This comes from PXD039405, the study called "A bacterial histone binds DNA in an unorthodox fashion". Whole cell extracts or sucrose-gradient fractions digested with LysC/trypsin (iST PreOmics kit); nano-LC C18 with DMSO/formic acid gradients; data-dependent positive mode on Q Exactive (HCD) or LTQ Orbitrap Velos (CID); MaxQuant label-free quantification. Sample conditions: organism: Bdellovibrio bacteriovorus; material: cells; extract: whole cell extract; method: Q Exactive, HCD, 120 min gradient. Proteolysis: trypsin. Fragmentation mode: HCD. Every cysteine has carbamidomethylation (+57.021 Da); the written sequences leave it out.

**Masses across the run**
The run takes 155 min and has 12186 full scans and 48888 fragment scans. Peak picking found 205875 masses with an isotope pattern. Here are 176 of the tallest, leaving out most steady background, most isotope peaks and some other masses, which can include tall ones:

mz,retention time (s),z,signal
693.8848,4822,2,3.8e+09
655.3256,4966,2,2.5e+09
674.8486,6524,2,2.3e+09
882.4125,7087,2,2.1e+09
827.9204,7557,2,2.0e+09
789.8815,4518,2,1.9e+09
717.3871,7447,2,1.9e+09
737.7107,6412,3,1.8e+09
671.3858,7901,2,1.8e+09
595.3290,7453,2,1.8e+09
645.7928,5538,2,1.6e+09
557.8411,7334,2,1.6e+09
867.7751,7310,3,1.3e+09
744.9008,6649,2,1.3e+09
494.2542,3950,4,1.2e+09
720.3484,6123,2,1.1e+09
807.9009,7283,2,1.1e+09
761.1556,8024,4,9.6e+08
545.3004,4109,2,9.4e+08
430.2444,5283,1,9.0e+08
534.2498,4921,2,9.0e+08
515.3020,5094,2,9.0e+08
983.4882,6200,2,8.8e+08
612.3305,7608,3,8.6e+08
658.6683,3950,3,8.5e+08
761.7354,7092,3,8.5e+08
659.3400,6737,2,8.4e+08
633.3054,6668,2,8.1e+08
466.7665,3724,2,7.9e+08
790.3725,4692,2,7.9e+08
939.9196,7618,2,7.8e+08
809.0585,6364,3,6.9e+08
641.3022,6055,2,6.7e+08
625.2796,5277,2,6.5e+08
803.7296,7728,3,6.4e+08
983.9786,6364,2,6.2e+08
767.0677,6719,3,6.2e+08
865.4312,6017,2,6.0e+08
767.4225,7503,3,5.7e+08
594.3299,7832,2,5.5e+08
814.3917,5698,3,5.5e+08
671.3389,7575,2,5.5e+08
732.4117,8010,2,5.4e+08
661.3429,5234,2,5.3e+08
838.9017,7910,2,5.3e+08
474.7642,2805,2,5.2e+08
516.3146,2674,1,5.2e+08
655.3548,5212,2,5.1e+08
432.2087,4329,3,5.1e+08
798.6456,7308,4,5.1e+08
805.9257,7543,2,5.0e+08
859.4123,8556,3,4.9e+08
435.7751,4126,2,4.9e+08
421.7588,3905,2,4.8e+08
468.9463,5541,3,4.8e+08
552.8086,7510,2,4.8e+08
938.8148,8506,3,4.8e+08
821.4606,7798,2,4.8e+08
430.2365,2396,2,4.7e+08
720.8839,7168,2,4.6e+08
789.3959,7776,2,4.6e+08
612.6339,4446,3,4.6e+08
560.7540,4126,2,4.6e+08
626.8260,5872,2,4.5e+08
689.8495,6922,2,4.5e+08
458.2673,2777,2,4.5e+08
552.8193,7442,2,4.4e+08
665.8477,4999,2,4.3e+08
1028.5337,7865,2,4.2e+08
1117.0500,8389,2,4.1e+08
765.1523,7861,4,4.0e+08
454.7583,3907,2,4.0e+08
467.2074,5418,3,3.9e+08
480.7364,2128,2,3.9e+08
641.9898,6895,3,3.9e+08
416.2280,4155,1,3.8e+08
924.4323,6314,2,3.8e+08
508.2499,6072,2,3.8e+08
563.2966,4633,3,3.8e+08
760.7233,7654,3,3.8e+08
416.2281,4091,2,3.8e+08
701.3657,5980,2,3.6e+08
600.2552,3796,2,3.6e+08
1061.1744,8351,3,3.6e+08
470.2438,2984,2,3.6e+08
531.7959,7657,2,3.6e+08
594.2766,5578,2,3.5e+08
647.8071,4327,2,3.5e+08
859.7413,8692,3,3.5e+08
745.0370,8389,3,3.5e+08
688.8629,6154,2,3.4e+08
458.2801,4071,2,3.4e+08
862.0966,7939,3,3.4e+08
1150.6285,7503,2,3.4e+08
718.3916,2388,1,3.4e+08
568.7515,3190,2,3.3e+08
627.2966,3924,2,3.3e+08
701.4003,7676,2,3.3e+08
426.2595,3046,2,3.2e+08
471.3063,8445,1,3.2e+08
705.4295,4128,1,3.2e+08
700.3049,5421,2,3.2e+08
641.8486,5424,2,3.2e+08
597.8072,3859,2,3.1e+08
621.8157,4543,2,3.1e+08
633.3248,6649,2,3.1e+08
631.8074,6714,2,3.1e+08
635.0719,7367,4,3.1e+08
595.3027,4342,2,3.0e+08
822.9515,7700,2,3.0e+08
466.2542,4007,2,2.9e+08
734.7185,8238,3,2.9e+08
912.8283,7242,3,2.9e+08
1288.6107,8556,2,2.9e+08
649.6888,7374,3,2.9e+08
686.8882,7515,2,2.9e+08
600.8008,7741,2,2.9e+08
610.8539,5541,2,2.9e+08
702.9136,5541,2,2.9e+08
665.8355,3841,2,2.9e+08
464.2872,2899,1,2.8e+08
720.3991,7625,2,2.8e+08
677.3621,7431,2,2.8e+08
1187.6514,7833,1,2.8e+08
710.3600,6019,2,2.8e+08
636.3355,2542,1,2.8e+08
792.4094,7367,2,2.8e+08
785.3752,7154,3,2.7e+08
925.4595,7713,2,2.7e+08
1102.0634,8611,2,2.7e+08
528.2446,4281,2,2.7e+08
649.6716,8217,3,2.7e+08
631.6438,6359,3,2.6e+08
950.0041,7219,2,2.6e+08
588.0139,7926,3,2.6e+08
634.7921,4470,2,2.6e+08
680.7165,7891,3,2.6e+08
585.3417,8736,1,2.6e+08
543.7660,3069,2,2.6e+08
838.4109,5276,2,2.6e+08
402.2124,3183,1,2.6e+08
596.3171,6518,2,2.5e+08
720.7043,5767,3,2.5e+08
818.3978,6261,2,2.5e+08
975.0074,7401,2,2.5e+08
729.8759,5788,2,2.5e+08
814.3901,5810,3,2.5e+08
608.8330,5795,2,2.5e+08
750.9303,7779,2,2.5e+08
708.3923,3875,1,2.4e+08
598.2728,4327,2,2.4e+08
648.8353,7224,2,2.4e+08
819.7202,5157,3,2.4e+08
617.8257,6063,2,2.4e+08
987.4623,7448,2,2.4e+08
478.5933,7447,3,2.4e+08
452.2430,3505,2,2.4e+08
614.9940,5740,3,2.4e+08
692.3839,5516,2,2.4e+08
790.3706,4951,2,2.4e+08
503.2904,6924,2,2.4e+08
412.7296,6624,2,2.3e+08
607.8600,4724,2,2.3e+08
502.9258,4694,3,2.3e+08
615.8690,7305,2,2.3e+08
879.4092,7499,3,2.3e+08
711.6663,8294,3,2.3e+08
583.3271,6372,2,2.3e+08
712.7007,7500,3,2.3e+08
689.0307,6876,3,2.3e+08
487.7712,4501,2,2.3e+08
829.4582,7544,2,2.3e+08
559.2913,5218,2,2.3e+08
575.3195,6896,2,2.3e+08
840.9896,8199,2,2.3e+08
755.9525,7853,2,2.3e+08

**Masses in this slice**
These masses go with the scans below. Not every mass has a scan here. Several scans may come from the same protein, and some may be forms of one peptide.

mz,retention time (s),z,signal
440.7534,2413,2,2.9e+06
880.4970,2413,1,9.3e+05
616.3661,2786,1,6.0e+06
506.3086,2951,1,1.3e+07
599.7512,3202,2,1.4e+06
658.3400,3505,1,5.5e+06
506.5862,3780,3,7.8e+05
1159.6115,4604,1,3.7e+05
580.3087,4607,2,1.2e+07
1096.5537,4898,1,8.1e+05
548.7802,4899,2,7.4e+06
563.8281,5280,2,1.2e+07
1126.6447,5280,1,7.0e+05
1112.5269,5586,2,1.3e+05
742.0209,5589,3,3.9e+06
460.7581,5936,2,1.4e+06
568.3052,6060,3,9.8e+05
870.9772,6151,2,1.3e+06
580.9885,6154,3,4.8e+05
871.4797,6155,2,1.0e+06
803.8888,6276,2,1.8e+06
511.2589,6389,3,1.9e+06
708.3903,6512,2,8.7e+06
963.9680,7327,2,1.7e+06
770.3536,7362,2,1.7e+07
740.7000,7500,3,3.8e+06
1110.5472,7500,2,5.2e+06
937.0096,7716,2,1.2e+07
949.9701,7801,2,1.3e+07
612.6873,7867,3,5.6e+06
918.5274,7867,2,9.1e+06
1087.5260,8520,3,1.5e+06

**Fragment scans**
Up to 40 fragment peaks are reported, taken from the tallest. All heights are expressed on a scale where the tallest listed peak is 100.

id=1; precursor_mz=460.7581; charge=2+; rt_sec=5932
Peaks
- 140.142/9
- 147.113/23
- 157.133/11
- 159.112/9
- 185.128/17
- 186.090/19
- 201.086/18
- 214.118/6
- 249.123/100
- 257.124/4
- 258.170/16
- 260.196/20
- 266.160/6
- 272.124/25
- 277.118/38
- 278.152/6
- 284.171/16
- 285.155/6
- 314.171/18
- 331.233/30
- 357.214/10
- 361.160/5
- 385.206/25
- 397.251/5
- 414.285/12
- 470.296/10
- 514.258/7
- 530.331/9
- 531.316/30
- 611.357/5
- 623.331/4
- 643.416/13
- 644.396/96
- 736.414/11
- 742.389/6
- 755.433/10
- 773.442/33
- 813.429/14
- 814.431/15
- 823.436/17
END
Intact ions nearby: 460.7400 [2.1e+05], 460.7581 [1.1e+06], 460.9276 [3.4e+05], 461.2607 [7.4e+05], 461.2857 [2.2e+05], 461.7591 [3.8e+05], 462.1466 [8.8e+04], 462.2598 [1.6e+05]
Ranked matches: {"FELAEALK": "firm, 99%"}
Protein: Diaminopimelate decarboxylase (lysA, Q6MM66)
Peak assignments: y1 147.11; int(LA-CO) 157.13; int(LA) 185.13; int(AE) 201.09; a2 249.12; y2 260.20; y5++ 266.16; int(AEA) 272.12; b2 277.12; int(ELA) 314.17; y3 331.23; int(LAEA) 385.21; y5 531.32; y6 644.40; y7-H2O 755.43; y7 773.44

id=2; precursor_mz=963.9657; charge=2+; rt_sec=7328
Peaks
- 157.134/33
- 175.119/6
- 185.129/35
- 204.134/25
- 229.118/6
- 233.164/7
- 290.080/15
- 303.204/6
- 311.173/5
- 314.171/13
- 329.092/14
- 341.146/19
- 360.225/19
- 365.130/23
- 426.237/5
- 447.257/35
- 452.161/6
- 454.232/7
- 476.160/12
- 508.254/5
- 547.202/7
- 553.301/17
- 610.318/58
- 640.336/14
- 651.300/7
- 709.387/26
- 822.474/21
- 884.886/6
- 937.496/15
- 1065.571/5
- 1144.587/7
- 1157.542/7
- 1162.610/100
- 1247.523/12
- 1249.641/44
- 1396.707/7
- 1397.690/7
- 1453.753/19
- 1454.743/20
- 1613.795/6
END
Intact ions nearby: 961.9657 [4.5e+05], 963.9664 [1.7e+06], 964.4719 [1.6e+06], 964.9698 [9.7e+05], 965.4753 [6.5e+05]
Ranked matches: {"ALECGFSPQDIVYSGVGK": "firm, 99%"}
Protein: Diaminopimelate decarboxylase (lysA, Q6MM66)
Peak assignments: a2 157.13; b2 185.13; y2 204.13; int(DI) 229.12; int(EC) 290.08; y3 303.20; b3 314.17; int(PQD) 341.15; y4 360.23; int(CGF) 365.13; y5 447.26; int(CGFS) 452.16; int(PQDI) 454.23; int(PQDIV) 553.30; y6 610.32; y7 709.39; y8 822.47; y9 937.50; y11-H2O 1144.59; y11 1162.61; y12 1249.64; y13 1396.71

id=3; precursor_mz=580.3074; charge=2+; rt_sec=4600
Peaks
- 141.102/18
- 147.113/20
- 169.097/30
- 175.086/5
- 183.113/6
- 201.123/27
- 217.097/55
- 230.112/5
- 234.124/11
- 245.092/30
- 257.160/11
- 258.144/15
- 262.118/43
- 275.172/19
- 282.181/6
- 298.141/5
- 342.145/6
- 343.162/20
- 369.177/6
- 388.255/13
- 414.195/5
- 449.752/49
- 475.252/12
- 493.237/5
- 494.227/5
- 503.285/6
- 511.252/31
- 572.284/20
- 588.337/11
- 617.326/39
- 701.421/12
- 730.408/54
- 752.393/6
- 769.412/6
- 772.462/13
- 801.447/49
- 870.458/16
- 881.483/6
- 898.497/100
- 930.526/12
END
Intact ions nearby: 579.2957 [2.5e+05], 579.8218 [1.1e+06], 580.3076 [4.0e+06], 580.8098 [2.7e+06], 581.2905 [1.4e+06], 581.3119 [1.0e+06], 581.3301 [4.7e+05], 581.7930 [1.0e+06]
Ranked matches: {"FNPAINDLQK": "firm, 99%"}
Protein: Oxidoreductase family protein (Bd1496, Q6MMX6)
Peak assignments: int(PA-CO) 141.10; y1 147.11; int(PA) 169.10; a2 234.12; b2-NH3 245.09; y2-H2O 257.16; y2-NH3 258.14; b2 262.12; y2 275.17; int(PAI) 282.18; b3-NH3 342.15; int(IND) 343.16; y3 388.26; int(AIND) 414.20; y8++ 449.75; y4 503.29; int(PAIND) 511.25; y5 617.33; y6 730.41; y7 801.45; y8 898.50
Apparently also in the isolation window: EVSAALLAEQK, charge 2, m/z 579.82; its peaks: y4 475.25; y5 588.34; y6 701.42; y7 772.46; y9 930.53

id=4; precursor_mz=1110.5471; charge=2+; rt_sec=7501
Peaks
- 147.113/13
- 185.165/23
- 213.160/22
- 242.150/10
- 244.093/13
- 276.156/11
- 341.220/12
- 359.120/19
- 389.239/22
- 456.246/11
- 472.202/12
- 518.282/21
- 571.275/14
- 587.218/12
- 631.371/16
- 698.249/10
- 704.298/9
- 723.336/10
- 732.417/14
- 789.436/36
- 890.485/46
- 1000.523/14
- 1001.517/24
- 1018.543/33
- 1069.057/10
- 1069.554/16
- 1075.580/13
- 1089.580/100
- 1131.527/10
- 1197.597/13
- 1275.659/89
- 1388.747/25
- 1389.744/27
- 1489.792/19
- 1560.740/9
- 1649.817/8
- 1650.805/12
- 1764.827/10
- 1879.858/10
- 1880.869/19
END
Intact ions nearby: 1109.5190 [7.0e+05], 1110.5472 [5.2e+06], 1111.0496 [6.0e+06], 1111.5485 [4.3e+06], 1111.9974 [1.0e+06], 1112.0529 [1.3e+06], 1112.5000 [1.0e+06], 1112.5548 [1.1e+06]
Ranked matches: {"VLQDDCTLWAQTGTLELEK": "firm, 99%"}
Protein: Oxidoreductase family protein (Bd1496, Q6MMX6)
Peak assignments: y1 147.11; a2 185.17; b2 213.16; int(LQ) 242.15; int(QD) 244.09; y2 276.16; b3 341.22; int(QDD) 359.12; y3 389.24; b4 456.25; int(LQDD) 472.20; y4 518.28; b5 571.28; y5 631.37; y6 732.42; y7 789.44; y8 890.49; y9-H2O 1000.52; y9-NH3 1001.52; y9 1018.54; y10 1089.58; y11 1275.66; y12 1388.75; y12 M+1 1389.74; y13 1489.79; y14 1649.82

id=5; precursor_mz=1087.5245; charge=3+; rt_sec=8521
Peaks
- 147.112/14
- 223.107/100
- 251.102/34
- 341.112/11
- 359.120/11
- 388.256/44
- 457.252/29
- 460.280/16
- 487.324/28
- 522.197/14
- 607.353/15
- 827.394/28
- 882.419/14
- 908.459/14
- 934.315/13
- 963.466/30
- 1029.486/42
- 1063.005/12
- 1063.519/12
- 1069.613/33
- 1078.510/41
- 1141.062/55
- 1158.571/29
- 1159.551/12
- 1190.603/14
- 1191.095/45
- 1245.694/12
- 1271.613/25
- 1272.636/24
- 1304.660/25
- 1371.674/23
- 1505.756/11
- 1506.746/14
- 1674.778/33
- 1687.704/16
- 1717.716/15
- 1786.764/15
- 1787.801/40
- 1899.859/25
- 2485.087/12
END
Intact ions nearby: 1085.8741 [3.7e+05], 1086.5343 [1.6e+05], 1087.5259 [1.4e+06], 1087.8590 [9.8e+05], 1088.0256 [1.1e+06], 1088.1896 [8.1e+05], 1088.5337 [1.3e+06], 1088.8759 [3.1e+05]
Ranked matches: {"SYSDSIDLVGVSLHLGSQMLEFSGYDEALK": "good, 90%"}
Protein: Diaminopimelate decarboxylase (lysA, Q6MM66)
Peak assignments: y1 147.11; a2 223.11; b2 251.10; y4 460.28; y8 882.42; y9 1029.49; y19++ 1063.01; y21++ 1141.06; y22++ 1190.60; y11 1271.61; y24++ 1304.66; y28++ 1505.76; y15 1674.78

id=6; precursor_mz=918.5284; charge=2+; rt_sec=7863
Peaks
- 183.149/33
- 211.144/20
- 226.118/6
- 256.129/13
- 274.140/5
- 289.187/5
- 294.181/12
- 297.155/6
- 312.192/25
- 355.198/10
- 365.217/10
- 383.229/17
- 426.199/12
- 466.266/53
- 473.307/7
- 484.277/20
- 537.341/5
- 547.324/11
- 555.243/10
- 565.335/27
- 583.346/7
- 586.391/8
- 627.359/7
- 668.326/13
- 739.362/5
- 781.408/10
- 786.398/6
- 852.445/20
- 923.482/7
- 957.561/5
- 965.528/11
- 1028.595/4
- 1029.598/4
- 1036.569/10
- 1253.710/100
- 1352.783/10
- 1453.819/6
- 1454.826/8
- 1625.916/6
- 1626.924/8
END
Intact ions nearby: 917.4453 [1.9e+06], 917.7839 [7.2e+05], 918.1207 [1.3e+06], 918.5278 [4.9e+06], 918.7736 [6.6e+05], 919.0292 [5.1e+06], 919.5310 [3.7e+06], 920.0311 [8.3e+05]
Ranked matches: {"PITATVPQAEELLALAAK": "firm, 99%"}
Protein: Oxidoreductase family protein (Bd1496, Q6MMX6)
Peak assignments: a2 183.15; b2 211.14; int(PQ) 226.12; int(TAT-H2O) 256.13; int(TAT) 274.14; y3 289.19; b3-H2O 294.18; int(PQA) 297.16; b3 312.19; b4-H2O 365.22; b4 383.23; int(PQAE) 426.20; b5-H2O 466.27; y5 473.31; b5 484.28; int(PQAEE) 555.24; b6-H2O 565.34; b6 583.35; y6 586.39; y12++ 627.36; int(PQAEEL) 668.33; y9 957.56; y10 1028.60; y10 M+1 1029.60; y12 1253.71; y13 1352.78; y14 1453.82; y14 M+1 1454.83; y16 1625.92; y16 M+1 1626.92

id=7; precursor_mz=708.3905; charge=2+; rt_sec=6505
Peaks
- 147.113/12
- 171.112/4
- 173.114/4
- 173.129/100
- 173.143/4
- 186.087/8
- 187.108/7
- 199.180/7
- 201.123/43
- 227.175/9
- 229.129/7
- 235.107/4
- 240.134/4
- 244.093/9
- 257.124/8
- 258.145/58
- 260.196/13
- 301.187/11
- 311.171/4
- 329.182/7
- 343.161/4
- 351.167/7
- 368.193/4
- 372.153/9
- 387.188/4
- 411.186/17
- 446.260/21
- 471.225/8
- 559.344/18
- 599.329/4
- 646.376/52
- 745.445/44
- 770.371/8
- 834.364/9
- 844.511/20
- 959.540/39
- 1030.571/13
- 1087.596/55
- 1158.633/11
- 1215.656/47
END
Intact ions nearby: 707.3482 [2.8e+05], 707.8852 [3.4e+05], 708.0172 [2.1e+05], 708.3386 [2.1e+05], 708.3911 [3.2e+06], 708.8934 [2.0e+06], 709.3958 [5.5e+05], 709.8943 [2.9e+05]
Ranked matches: {"SLGAGADVVSLGEIK": "firm, 99%"}
Protein: Diaminopimelate decarboxylase (lysA, Q6MM66)
Peak assignments: y1 147.11; int(LG) 171.11; a2 173.13; int(GAG) 186.09; int(VS) 187.11; b2 201.12; b3-H2O 240.13; int(GAD) 244.09; int(GAGA) 257.12; b3 258.15; y2 260.20; a4 301.19; b4-H2O 311.17; b4 329.18; int(GADV) 343.16; b5-H2O 368.19; int(SLGE) 387.19; y4 446.26; y5 559.34; y13-H2O++ 599.33; y6 646.38; y7 745.45; y8 844.51; y9 959.54; y10 1030.57; y11 1087.60; y12 1158.63; y13 1215.66

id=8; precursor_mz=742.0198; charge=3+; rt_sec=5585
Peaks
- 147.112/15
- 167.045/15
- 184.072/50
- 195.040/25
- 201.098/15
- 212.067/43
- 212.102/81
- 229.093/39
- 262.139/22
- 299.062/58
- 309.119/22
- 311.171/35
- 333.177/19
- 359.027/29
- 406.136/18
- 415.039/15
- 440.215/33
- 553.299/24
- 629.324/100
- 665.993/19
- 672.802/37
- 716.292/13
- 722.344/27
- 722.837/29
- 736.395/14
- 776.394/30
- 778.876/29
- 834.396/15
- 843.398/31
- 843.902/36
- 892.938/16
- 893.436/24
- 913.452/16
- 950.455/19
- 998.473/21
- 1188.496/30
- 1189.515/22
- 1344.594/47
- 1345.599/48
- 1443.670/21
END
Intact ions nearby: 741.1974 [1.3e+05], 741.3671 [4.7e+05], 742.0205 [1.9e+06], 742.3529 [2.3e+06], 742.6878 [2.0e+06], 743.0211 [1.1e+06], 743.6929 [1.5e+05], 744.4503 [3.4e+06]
Ranked matches: {"NNPNVELVGVCDHFPAQADK": "firm, 99%"}
Protein: Oxidoreductase family protein (Bd1496, Q6MMX6)
Peak assignments: y1 147.11; a2 201.10; b2-NH3 212.07; int(NP) 212.10; b2 229.09; y2 262.14; b3-NH3 309.12; int(PNV) 311.17; y3 333.18; int(PNVE) 440.22; int(PNVEL) 553.30; y6 629.32; y18+++ 665.99; y12++ 672.80; y13++ 722.34; y7 776.39; y14++ 778.88; y15-H2O++ 834.40; y15++ 843.40; y15++ M+1 843.90; y16++ 892.94; y16++ M+1 893.44; y8 913.45; y18++ 998.47; y10 1188.50; y12 1344.59; y12 M+1 1345.60; y13 1443.67

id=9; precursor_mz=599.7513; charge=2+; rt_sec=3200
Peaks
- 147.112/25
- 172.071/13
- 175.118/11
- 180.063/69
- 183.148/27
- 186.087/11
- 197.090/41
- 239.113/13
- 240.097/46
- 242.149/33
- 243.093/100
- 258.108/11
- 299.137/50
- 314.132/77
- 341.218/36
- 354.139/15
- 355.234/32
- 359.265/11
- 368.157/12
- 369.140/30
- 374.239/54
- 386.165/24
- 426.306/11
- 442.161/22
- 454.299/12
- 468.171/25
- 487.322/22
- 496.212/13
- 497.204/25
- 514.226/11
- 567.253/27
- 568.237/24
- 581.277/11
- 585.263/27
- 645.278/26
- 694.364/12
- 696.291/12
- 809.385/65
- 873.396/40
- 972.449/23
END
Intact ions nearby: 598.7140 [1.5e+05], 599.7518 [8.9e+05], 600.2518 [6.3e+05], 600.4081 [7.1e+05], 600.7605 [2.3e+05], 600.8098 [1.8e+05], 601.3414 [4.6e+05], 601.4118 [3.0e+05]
Ranked matches: unassigned

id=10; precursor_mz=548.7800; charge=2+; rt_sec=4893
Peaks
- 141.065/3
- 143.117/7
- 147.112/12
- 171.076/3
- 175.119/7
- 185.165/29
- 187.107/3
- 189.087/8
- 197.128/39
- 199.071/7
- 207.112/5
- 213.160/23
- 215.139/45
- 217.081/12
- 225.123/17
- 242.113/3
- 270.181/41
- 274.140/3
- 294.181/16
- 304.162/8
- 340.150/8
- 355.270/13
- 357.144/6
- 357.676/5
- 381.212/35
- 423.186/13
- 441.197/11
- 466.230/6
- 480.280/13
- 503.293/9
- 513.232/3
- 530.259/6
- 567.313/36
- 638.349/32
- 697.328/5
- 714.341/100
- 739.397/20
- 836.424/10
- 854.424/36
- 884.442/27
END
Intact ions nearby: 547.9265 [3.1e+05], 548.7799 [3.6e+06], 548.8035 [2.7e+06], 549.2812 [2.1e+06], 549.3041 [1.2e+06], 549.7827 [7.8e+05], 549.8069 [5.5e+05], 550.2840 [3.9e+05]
Ranked matches: {"ELDTASVSFK": "firm, 99%"}
Protein: Oxidoreductase family protein (Bd1496, Q6MMX6)
Peak assignments: y1 147.11; int(SV) 187.11; int(DT-CO) 189.09; int(DT-H2O) 199.07; a2 215.14; int(DT) 217.08; b2-H2O 225.12; int(SVS) 274.14; y2 294.18; b3-H2O 340.15; y3 381.21; b4-H2O 441.20; y4 480.28; y5 567.31; y6 638.35; y7 739.40; y8 854.42
Apparently also in the isolation window: LVGIPSPEER, charge 2, m/z 548.80; its peaks: y1 175.12; b2 213.16; b3 270.18; y2 304.16; y4 530.26; y6 714.34; y8 884.44

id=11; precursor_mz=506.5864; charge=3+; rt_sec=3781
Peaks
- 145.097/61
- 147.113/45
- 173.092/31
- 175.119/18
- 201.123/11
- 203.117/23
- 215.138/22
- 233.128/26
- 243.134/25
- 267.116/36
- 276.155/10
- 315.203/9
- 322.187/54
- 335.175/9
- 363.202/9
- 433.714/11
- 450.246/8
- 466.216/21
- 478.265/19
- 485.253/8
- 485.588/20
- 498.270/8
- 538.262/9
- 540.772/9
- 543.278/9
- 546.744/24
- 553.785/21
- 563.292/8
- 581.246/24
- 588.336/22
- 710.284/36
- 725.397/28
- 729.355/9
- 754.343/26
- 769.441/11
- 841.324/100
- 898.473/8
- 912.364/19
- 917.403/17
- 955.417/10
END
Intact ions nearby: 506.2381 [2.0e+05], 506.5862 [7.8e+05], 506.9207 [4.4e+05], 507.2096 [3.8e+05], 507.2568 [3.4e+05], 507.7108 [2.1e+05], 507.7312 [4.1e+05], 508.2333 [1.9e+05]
Ranked matches: {"M[+15.9949]FVENGVHVNVEK": "fair, 65%"}
Protein: Oxidoreductase family protein (Bd1496, Q6MMX6), if the peptide is right
Peak assignments: y1 147.11; a2 267.12; y2 276.16; y6++ 363.20; int(VHVN) 450.25; prec-CH4SO+++ 485.25; y9++ 498.27; y10-H2O++ 553.79; y5 588.34; y6 725.40; b7-CH4SO 729.36

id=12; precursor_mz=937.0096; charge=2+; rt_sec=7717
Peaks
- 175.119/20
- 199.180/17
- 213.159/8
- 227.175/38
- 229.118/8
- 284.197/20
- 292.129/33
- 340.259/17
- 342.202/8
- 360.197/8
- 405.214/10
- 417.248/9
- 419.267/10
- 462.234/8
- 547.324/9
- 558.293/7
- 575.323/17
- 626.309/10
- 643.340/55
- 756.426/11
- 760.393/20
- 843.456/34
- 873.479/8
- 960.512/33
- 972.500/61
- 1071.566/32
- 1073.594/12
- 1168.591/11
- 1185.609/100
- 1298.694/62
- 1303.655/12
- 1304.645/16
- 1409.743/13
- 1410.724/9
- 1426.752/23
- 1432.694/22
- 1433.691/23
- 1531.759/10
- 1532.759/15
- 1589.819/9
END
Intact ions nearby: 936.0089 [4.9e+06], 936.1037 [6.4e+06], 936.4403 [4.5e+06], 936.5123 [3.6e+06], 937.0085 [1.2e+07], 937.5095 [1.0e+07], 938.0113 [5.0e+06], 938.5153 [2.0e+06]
Ranked matches: {"LGIYQINVESLPELER": "firm, 99%"}
Protein: Diaminopimelate decarboxylase (lysA, Q6MM66)
Peak assignments: y1 175.12; int(VE) 229.12; b3 284.20; int(YQ) 292.13; int(IYQ) 405.21; y3 417.25; int(GIYQ) 462.23; a5 547.32; b5-NH3 558.29; b5 575.32; y5-NH3 626.31; y5 643.34; y6 756.43; y7 843.46; y8 972.50; y9 1071.57; y10-NH3 1168.59; y10 1185.61; y11 1298.69; y12 1426.75; y13 1589.82

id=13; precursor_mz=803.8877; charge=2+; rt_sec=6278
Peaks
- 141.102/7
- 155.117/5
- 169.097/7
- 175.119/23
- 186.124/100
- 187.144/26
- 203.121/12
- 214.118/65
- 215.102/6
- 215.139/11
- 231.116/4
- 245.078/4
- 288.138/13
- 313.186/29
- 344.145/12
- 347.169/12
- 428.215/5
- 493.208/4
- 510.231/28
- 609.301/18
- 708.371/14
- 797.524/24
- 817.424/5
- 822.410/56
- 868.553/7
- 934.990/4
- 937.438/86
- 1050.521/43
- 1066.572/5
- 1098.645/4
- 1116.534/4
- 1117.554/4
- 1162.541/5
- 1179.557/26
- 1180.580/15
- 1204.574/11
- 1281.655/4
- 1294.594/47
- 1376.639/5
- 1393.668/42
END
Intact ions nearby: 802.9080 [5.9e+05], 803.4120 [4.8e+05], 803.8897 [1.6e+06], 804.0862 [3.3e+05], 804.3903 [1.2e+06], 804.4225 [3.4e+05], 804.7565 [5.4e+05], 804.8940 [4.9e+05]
Ranked matches: unassigned

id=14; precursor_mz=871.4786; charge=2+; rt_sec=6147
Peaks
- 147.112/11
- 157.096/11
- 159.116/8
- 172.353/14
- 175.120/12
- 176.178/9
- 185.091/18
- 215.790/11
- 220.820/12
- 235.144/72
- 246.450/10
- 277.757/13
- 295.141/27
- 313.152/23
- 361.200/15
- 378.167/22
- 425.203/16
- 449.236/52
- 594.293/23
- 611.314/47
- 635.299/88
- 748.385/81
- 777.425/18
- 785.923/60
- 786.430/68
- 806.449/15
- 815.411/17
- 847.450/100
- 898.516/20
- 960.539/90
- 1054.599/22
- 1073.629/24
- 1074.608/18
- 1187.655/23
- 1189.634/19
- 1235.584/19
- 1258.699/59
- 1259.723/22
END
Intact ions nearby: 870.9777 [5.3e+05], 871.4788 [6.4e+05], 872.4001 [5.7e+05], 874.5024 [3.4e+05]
Ranked matches: {"VAPSQANILVLGESGTGK as its M+1 isotope": "firm, 99%"}
Protein: Sigma-54-dependent Fis family transcriptional regulator (AZI86_02525, A0A150WNB5)
Peak assignments: y1 147.11; int(PS-CO) 157.10; int(PS) 185.09; int(PSQ-H2O) 295.14; int(PSQ) 313.15; y5 449.24; int(PSQANI) 611.31; y7 635.30; y8 748.39; y16-NH3++ 777.43; y16++ 785.92; y16++ M+1 786.43; y9 847.45; y10 960.54; y11 1073.63; y12 1187.66; y13 1258.70

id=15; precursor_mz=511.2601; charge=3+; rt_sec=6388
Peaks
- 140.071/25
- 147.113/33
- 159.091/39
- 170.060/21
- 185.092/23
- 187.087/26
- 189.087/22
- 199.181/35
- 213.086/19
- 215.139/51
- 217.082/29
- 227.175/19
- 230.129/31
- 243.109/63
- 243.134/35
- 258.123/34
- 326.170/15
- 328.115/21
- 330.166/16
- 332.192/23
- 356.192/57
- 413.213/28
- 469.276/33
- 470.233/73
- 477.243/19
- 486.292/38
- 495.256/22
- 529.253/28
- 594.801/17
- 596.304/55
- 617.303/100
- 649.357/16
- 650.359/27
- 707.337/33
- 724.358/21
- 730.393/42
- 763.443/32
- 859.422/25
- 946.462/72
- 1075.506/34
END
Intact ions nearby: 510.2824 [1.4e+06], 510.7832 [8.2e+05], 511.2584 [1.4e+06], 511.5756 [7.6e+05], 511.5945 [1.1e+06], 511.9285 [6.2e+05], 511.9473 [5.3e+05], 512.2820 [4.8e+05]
Ranked matches: {"ETLLESELFGHEK": "firm, 99%"}
Protein: Sigma-54-dependent Fis family transcriptional regulator (AZI86_02525, A0A150WNB5)
Peak assignments: y1 147.11; b2-H2O 213.09; b3-H2O 326.17; int(LES) 330.17; y3 413.21; y4 470.23; y9-H2O++ 529.25; y10++ 594.80; y5 617.30; y6 730.39; y7 859.42; y8 946.46; y9 1075.51
Apparently also in the isolation window: NQILVELQTYNAK, charge 3, m/z 511.95; its peaks: b2 243.11; y3 332.19; b3 356.19; b4 469.28; y4 495.26; y5 596.30; y6 724.36

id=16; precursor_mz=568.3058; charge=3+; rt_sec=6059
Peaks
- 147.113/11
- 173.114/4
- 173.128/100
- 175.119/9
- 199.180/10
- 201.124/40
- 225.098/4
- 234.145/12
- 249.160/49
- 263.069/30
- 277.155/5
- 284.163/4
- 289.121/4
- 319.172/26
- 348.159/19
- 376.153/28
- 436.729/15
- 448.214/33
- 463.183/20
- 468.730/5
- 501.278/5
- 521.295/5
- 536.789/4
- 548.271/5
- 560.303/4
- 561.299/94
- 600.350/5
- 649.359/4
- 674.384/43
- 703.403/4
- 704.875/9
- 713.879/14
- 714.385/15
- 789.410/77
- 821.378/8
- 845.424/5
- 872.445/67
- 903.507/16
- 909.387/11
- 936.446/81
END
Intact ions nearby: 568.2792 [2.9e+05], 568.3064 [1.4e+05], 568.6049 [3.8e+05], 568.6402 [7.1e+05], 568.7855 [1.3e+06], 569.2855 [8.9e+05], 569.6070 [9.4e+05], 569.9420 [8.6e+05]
Ranked matches: {"YIEGLSHSIDLQLSK": "good, 90%"}
Protein: HTH luxR-type domain-containing protein (Bd0093, Q6MRI6)
Peak assignments: y1 147.11; y2 234.15; a2 249.16; b2 277.16; y12++ 649.36; y6 703.40; y13-H2O++ 704.88; y13++ 713.88; y13++ M+1 714.39; y8 903.51

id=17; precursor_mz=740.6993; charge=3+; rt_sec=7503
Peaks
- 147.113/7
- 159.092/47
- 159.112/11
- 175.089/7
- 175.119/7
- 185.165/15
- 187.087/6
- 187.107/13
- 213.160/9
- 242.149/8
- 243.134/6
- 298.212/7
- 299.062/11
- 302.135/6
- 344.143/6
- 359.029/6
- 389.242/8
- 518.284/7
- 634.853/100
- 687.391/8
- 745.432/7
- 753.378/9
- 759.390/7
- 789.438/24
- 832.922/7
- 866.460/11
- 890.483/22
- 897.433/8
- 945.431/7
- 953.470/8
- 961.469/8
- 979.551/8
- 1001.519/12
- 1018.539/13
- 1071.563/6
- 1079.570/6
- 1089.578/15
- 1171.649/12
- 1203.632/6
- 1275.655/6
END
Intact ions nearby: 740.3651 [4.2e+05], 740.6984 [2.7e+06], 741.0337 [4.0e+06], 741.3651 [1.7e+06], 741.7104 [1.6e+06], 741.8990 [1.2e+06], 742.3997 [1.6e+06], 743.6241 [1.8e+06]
The same neutral mass as scan 4, in a different charge state and at about the same time. Shared peaks include scan 4's y1, y3, y4, y7, y8, y9, y10 and y11.
Ranked matches: {"VLQDDCTLWAQTGTLELEK": "firm, 99%"}
Protein: Oxidoreductase family protein (Bd1496, Q6MMX6)
Peak assignments: y1 147.11; immonium W 159.09; a2 185.17; b2 213.16; y3 389.24; y4 518.28; y7 789.44; y8 890.48; b8 945.43; y9-NH3 1001.52; y9 1018.54; y10-H2O 1071.56; y10 1089.58; y11 1275.66

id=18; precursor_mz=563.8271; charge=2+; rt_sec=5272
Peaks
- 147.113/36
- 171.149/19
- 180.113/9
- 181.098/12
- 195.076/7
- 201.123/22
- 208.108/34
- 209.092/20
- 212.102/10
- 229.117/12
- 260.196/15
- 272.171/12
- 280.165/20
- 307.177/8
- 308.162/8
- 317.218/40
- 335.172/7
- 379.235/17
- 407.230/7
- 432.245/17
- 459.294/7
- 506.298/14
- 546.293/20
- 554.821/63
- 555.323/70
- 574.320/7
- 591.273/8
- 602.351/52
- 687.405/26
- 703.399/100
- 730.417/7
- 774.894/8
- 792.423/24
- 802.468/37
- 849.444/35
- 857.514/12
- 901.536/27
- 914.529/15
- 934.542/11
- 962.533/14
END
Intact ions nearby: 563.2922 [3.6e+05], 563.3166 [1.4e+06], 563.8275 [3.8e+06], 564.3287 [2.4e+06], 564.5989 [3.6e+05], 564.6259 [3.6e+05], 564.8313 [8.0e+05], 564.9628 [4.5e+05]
Ranked matches: {"QPVVTGLDGLK": "firm, 99%"}
Protein: Oxidoreductase family protein (Bd1496, Q6MMX6)
Peak assignments: y1 147.11; int(VT) 201.12; b2-H2O 208.11; b2-NH3 209.09; int(LD) 229.12; y2 260.20; b3-H2O 307.18; b3-NH3 308.16; y3 317.22; b4-NH3 407.23; y4 432.25; prec-H2O++ 554.82; prec-H2O++ M+1 555.32; y6 602.35; y7 703.40; b8-H2O 792.42; y8 802.47; b9-H2O 849.44; y9 901.54; b10-H2O 962.53

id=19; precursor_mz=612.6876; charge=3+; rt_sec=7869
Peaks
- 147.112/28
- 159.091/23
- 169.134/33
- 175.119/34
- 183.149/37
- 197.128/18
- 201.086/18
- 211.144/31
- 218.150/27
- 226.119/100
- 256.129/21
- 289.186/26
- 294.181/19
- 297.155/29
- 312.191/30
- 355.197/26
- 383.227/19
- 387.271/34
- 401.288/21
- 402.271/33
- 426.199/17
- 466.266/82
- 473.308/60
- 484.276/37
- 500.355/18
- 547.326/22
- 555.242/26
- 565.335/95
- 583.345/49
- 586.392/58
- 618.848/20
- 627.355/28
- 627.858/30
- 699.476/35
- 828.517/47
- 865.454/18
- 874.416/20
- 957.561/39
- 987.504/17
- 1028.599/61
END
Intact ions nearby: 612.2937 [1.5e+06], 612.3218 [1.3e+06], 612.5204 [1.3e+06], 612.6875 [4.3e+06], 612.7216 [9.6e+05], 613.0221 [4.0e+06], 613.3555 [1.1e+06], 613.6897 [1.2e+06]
The same neutral mass as scan 6, in a different charge state and at about the same time. Recurring here: scan 6's b5, b6, y3, y5, y6, y9, y10 and y12++.
Ranked matches: {"PITATVPQAEELLALAAK": "firm, 99%"}
Protein: Oxidoreductase family protein (Bd1496, Q6MMX6)
Peak assignments: y1 147.11; int(VP-CO) 169.13; a2 183.15; int(VP) 197.13; int(AE) 201.09; b2 211.14; y2 218.15; int(PQ) 226.12; y3 289.19; b3-H2O 294.18; int(PQA) 297.16; b3 312.19; b4 383.23; y4 402.27; int(PQAE) 426.20; b5-H2O 466.27; y5 473.31; b5 484.28; int(PQAEE) 555.24; b6-H2O 565.34; b6 583.35; y6 586.39; y12-NH3++ 618.85; y12++ 627.36; y12++ M+1 627.86; y7 699.48; y8 828.52; y9 957.56; y10 1028.60

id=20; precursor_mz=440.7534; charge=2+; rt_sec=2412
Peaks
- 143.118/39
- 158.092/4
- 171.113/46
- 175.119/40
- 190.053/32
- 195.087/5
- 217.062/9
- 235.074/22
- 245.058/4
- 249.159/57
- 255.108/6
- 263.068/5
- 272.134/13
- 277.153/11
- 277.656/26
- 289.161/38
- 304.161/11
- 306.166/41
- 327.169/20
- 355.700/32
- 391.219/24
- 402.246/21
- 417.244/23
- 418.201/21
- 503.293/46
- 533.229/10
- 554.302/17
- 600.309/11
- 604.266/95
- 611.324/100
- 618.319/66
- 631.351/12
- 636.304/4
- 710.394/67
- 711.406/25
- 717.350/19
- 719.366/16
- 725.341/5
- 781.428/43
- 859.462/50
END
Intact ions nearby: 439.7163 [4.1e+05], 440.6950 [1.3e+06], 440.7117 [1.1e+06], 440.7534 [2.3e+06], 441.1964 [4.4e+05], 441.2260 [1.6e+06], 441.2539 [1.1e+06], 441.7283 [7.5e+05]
Ranked matches: {"VAVGHIER": "firm, 99%"}
Protein: Oxidoreductase family protein (Bd1496, Q6MMX6)
Peak assignments: a2 143.12; y1-NH3 158.09; b2 171.11; y1 175.12; int(GH) 195.09; y4++ 277.66; y2 304.16; y5++ 306.17; y6++ 355.70; y7++ 391.22; y3 417.24; y4 554.30; y5 611.32; y6 710.39; y7 781.43

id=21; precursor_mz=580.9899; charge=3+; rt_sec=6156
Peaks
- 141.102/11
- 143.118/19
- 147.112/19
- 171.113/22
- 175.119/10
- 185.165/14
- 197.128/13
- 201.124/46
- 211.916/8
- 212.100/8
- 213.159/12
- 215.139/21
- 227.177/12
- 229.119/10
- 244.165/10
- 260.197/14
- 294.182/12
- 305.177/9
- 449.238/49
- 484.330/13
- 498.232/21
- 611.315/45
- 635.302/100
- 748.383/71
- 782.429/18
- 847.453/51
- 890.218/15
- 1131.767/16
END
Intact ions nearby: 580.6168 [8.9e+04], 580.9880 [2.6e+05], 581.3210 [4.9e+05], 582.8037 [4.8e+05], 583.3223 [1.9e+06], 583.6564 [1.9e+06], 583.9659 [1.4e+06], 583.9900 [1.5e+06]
Ranked matches: {"VAPSQANILVLGESGTGK": "good, 90%"}
Protein: Sigma-54-dependent Fis family transcriptional regulator (AZI86_02525, A0A150WNB5)
Peak assignments: a2 143.12; y1 147.11; b2 171.11; int(LV-CO) 185.17; int(LV) 213.16; int(IL) 227.18; y3 305.18; y5 449.24; int(PSQAN) 498.23; int(PSQANI) 611.32; y7 635.30; y8 748.38; y9 847.45

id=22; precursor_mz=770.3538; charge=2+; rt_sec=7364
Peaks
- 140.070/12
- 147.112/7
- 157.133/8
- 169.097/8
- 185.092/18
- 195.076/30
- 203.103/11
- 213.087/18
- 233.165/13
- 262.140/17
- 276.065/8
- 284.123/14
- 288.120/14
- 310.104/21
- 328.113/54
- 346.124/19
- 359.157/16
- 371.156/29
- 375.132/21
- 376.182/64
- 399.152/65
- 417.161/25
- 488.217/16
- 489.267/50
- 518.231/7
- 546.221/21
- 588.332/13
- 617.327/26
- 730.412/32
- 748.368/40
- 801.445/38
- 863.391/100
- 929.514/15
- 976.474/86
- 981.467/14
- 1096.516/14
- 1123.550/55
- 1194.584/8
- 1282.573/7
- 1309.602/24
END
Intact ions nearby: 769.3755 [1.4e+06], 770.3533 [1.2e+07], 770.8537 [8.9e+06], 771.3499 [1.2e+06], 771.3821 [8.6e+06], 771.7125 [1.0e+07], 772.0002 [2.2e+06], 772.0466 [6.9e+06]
Ranked matches: {"ETDAFIDCVLNDK": "firm, 99%"}
Protein: Oxidoreductase family protein (Bd1496, Q6MMX6)
Peak assignments: y1 147.11; a2 203.10; b2-H2O 213.09; y2 262.14; int(DC) 276.07; int(TDA) 288.12; b3-H2O 328.11; b3 346.12; y3-NH3 359.16; int(DCV) 375.13; y3 376.18; b4-H2O 399.15; b4 417.16; int(IDCV) 488.22; y4 489.27; b5-H2O 546.22; y5 588.33; y6 748.37; y7 863.39; y8 976.47; y9 1123.55; y10 1194.58; y11 1309.60

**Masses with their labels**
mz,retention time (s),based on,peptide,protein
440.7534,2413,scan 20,VAVGHIER,Oxidoreductase family protein (Q6MMX6)
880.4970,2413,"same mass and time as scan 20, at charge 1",VAVGHIER,Oxidoreductase family protein (Q6MMX6)
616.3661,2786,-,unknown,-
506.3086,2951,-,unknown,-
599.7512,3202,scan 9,unknown,-
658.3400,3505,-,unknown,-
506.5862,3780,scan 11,M[+15.9949]FVENGVHVNVEK (uncertain),"Oxidoreductase family protein (Q6MMX6), if the peptide is right"
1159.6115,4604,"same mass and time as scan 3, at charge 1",FNPAINDLQK,Oxidoreductase family protein (Q6MMX6)
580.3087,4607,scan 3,FNPAINDLQK,Oxidoreductase family protein (Q6MMX6)
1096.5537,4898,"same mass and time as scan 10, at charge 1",ELDTASVSFK,Oxidoreductase family protein (Q6MMX6)
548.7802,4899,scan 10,ELDTASVSFK,Oxidoreductase family protein (Q6MMX6)
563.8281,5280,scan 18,QPVVTGLDGLK,Oxidoreductase family protein (Q6MMX6)
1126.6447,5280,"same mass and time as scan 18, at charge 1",QPVVTGLDGLK,Oxidoreductase family protein (Q6MMX6)
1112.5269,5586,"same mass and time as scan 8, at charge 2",NNPNVELVGVCDHFPAQADK,Oxidoreductase family protein (Q6MMX6)
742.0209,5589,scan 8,NNPNVELVGVCDHFPAQADK,Oxidoreductase family protein (Q6MMX6)
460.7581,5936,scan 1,FELAEALK,lysA
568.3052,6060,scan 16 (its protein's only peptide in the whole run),YIEGLSHSIDLQLSK,HTH luxR-type domain-containing protein (Q6MRI6) (rests on one peptide)
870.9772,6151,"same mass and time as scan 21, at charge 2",VAPSQANILVLGESGTGK,Sigma-54-dependent Fis family transcriptional regulator (A0A150WNB5)
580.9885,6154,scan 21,VAPSQANILVLGESGTGK,Sigma-54-dependent Fis family transcriptional regulator (A0A150WNB5)
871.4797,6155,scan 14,VAPSQANILVLGESGTGK as its M+1 isotope,Sigma-54-dependent Fis family transcriptional regulator (A0A150WNB5)
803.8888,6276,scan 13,unknown,-
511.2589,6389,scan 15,ETLLESELFGHEK,Sigma-54-dependent Fis family transcriptional regulator (A0A150WNB5)
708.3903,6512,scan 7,SLGAGADVVSLGEIK,lysA
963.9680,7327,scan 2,ALECGFSPQDIVYSGVGK,lysA
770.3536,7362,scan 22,ETDAFIDCVLNDK,Oxidoreductase family protein (Q6MMX6)
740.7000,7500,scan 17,VLQDDCTLWAQTGTLELEK,Oxidoreductase family protein (Q6MMX6)
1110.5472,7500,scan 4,VLQDDCTLWAQTGTLELEK,Oxidoreductase family protein (Q6MMX6)
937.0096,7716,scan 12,LGIYQINVESLPELER,lysA
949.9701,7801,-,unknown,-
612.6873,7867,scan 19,PITATVPQAEELLALAAK,Oxidoreductase family protein (Q6MMX6)
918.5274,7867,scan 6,PITATVPQAEELLALAAK,Oxidoreductase family protein (Q6MMX6)
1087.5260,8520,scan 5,SYSDSIDLVGVSLHLGSQMLEFSGYDEALK,lysA

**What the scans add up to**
- Scans 1, 2, 5, 7 and 12: 5 peptides of Diaminopimelate decarboxylase (lysA, Q6MM66). These scans cover residues 70-84, 86-103, 106-129 and 184-213 of its 391 residues.
- Scans 3, 4, 6, 8, 10, 17, 18, 19, 20 and 22: 8 peptides of Oxidoreductase family protein (Bd1496, Q6MMX6). These scans cover residues 25-44, 95-112, 117-134, 193-202, 226-244 and 271-294 of its 308 residues. Scan 11 may belong here too.
- Scans 14, 15 and 21: 2 peptides of Sigma-54-dependent Fis family transcriptional regulator (AZI86_02525, A0A150WNB5). These scans cover residues 52-69 and 97-109 of its 352 residues.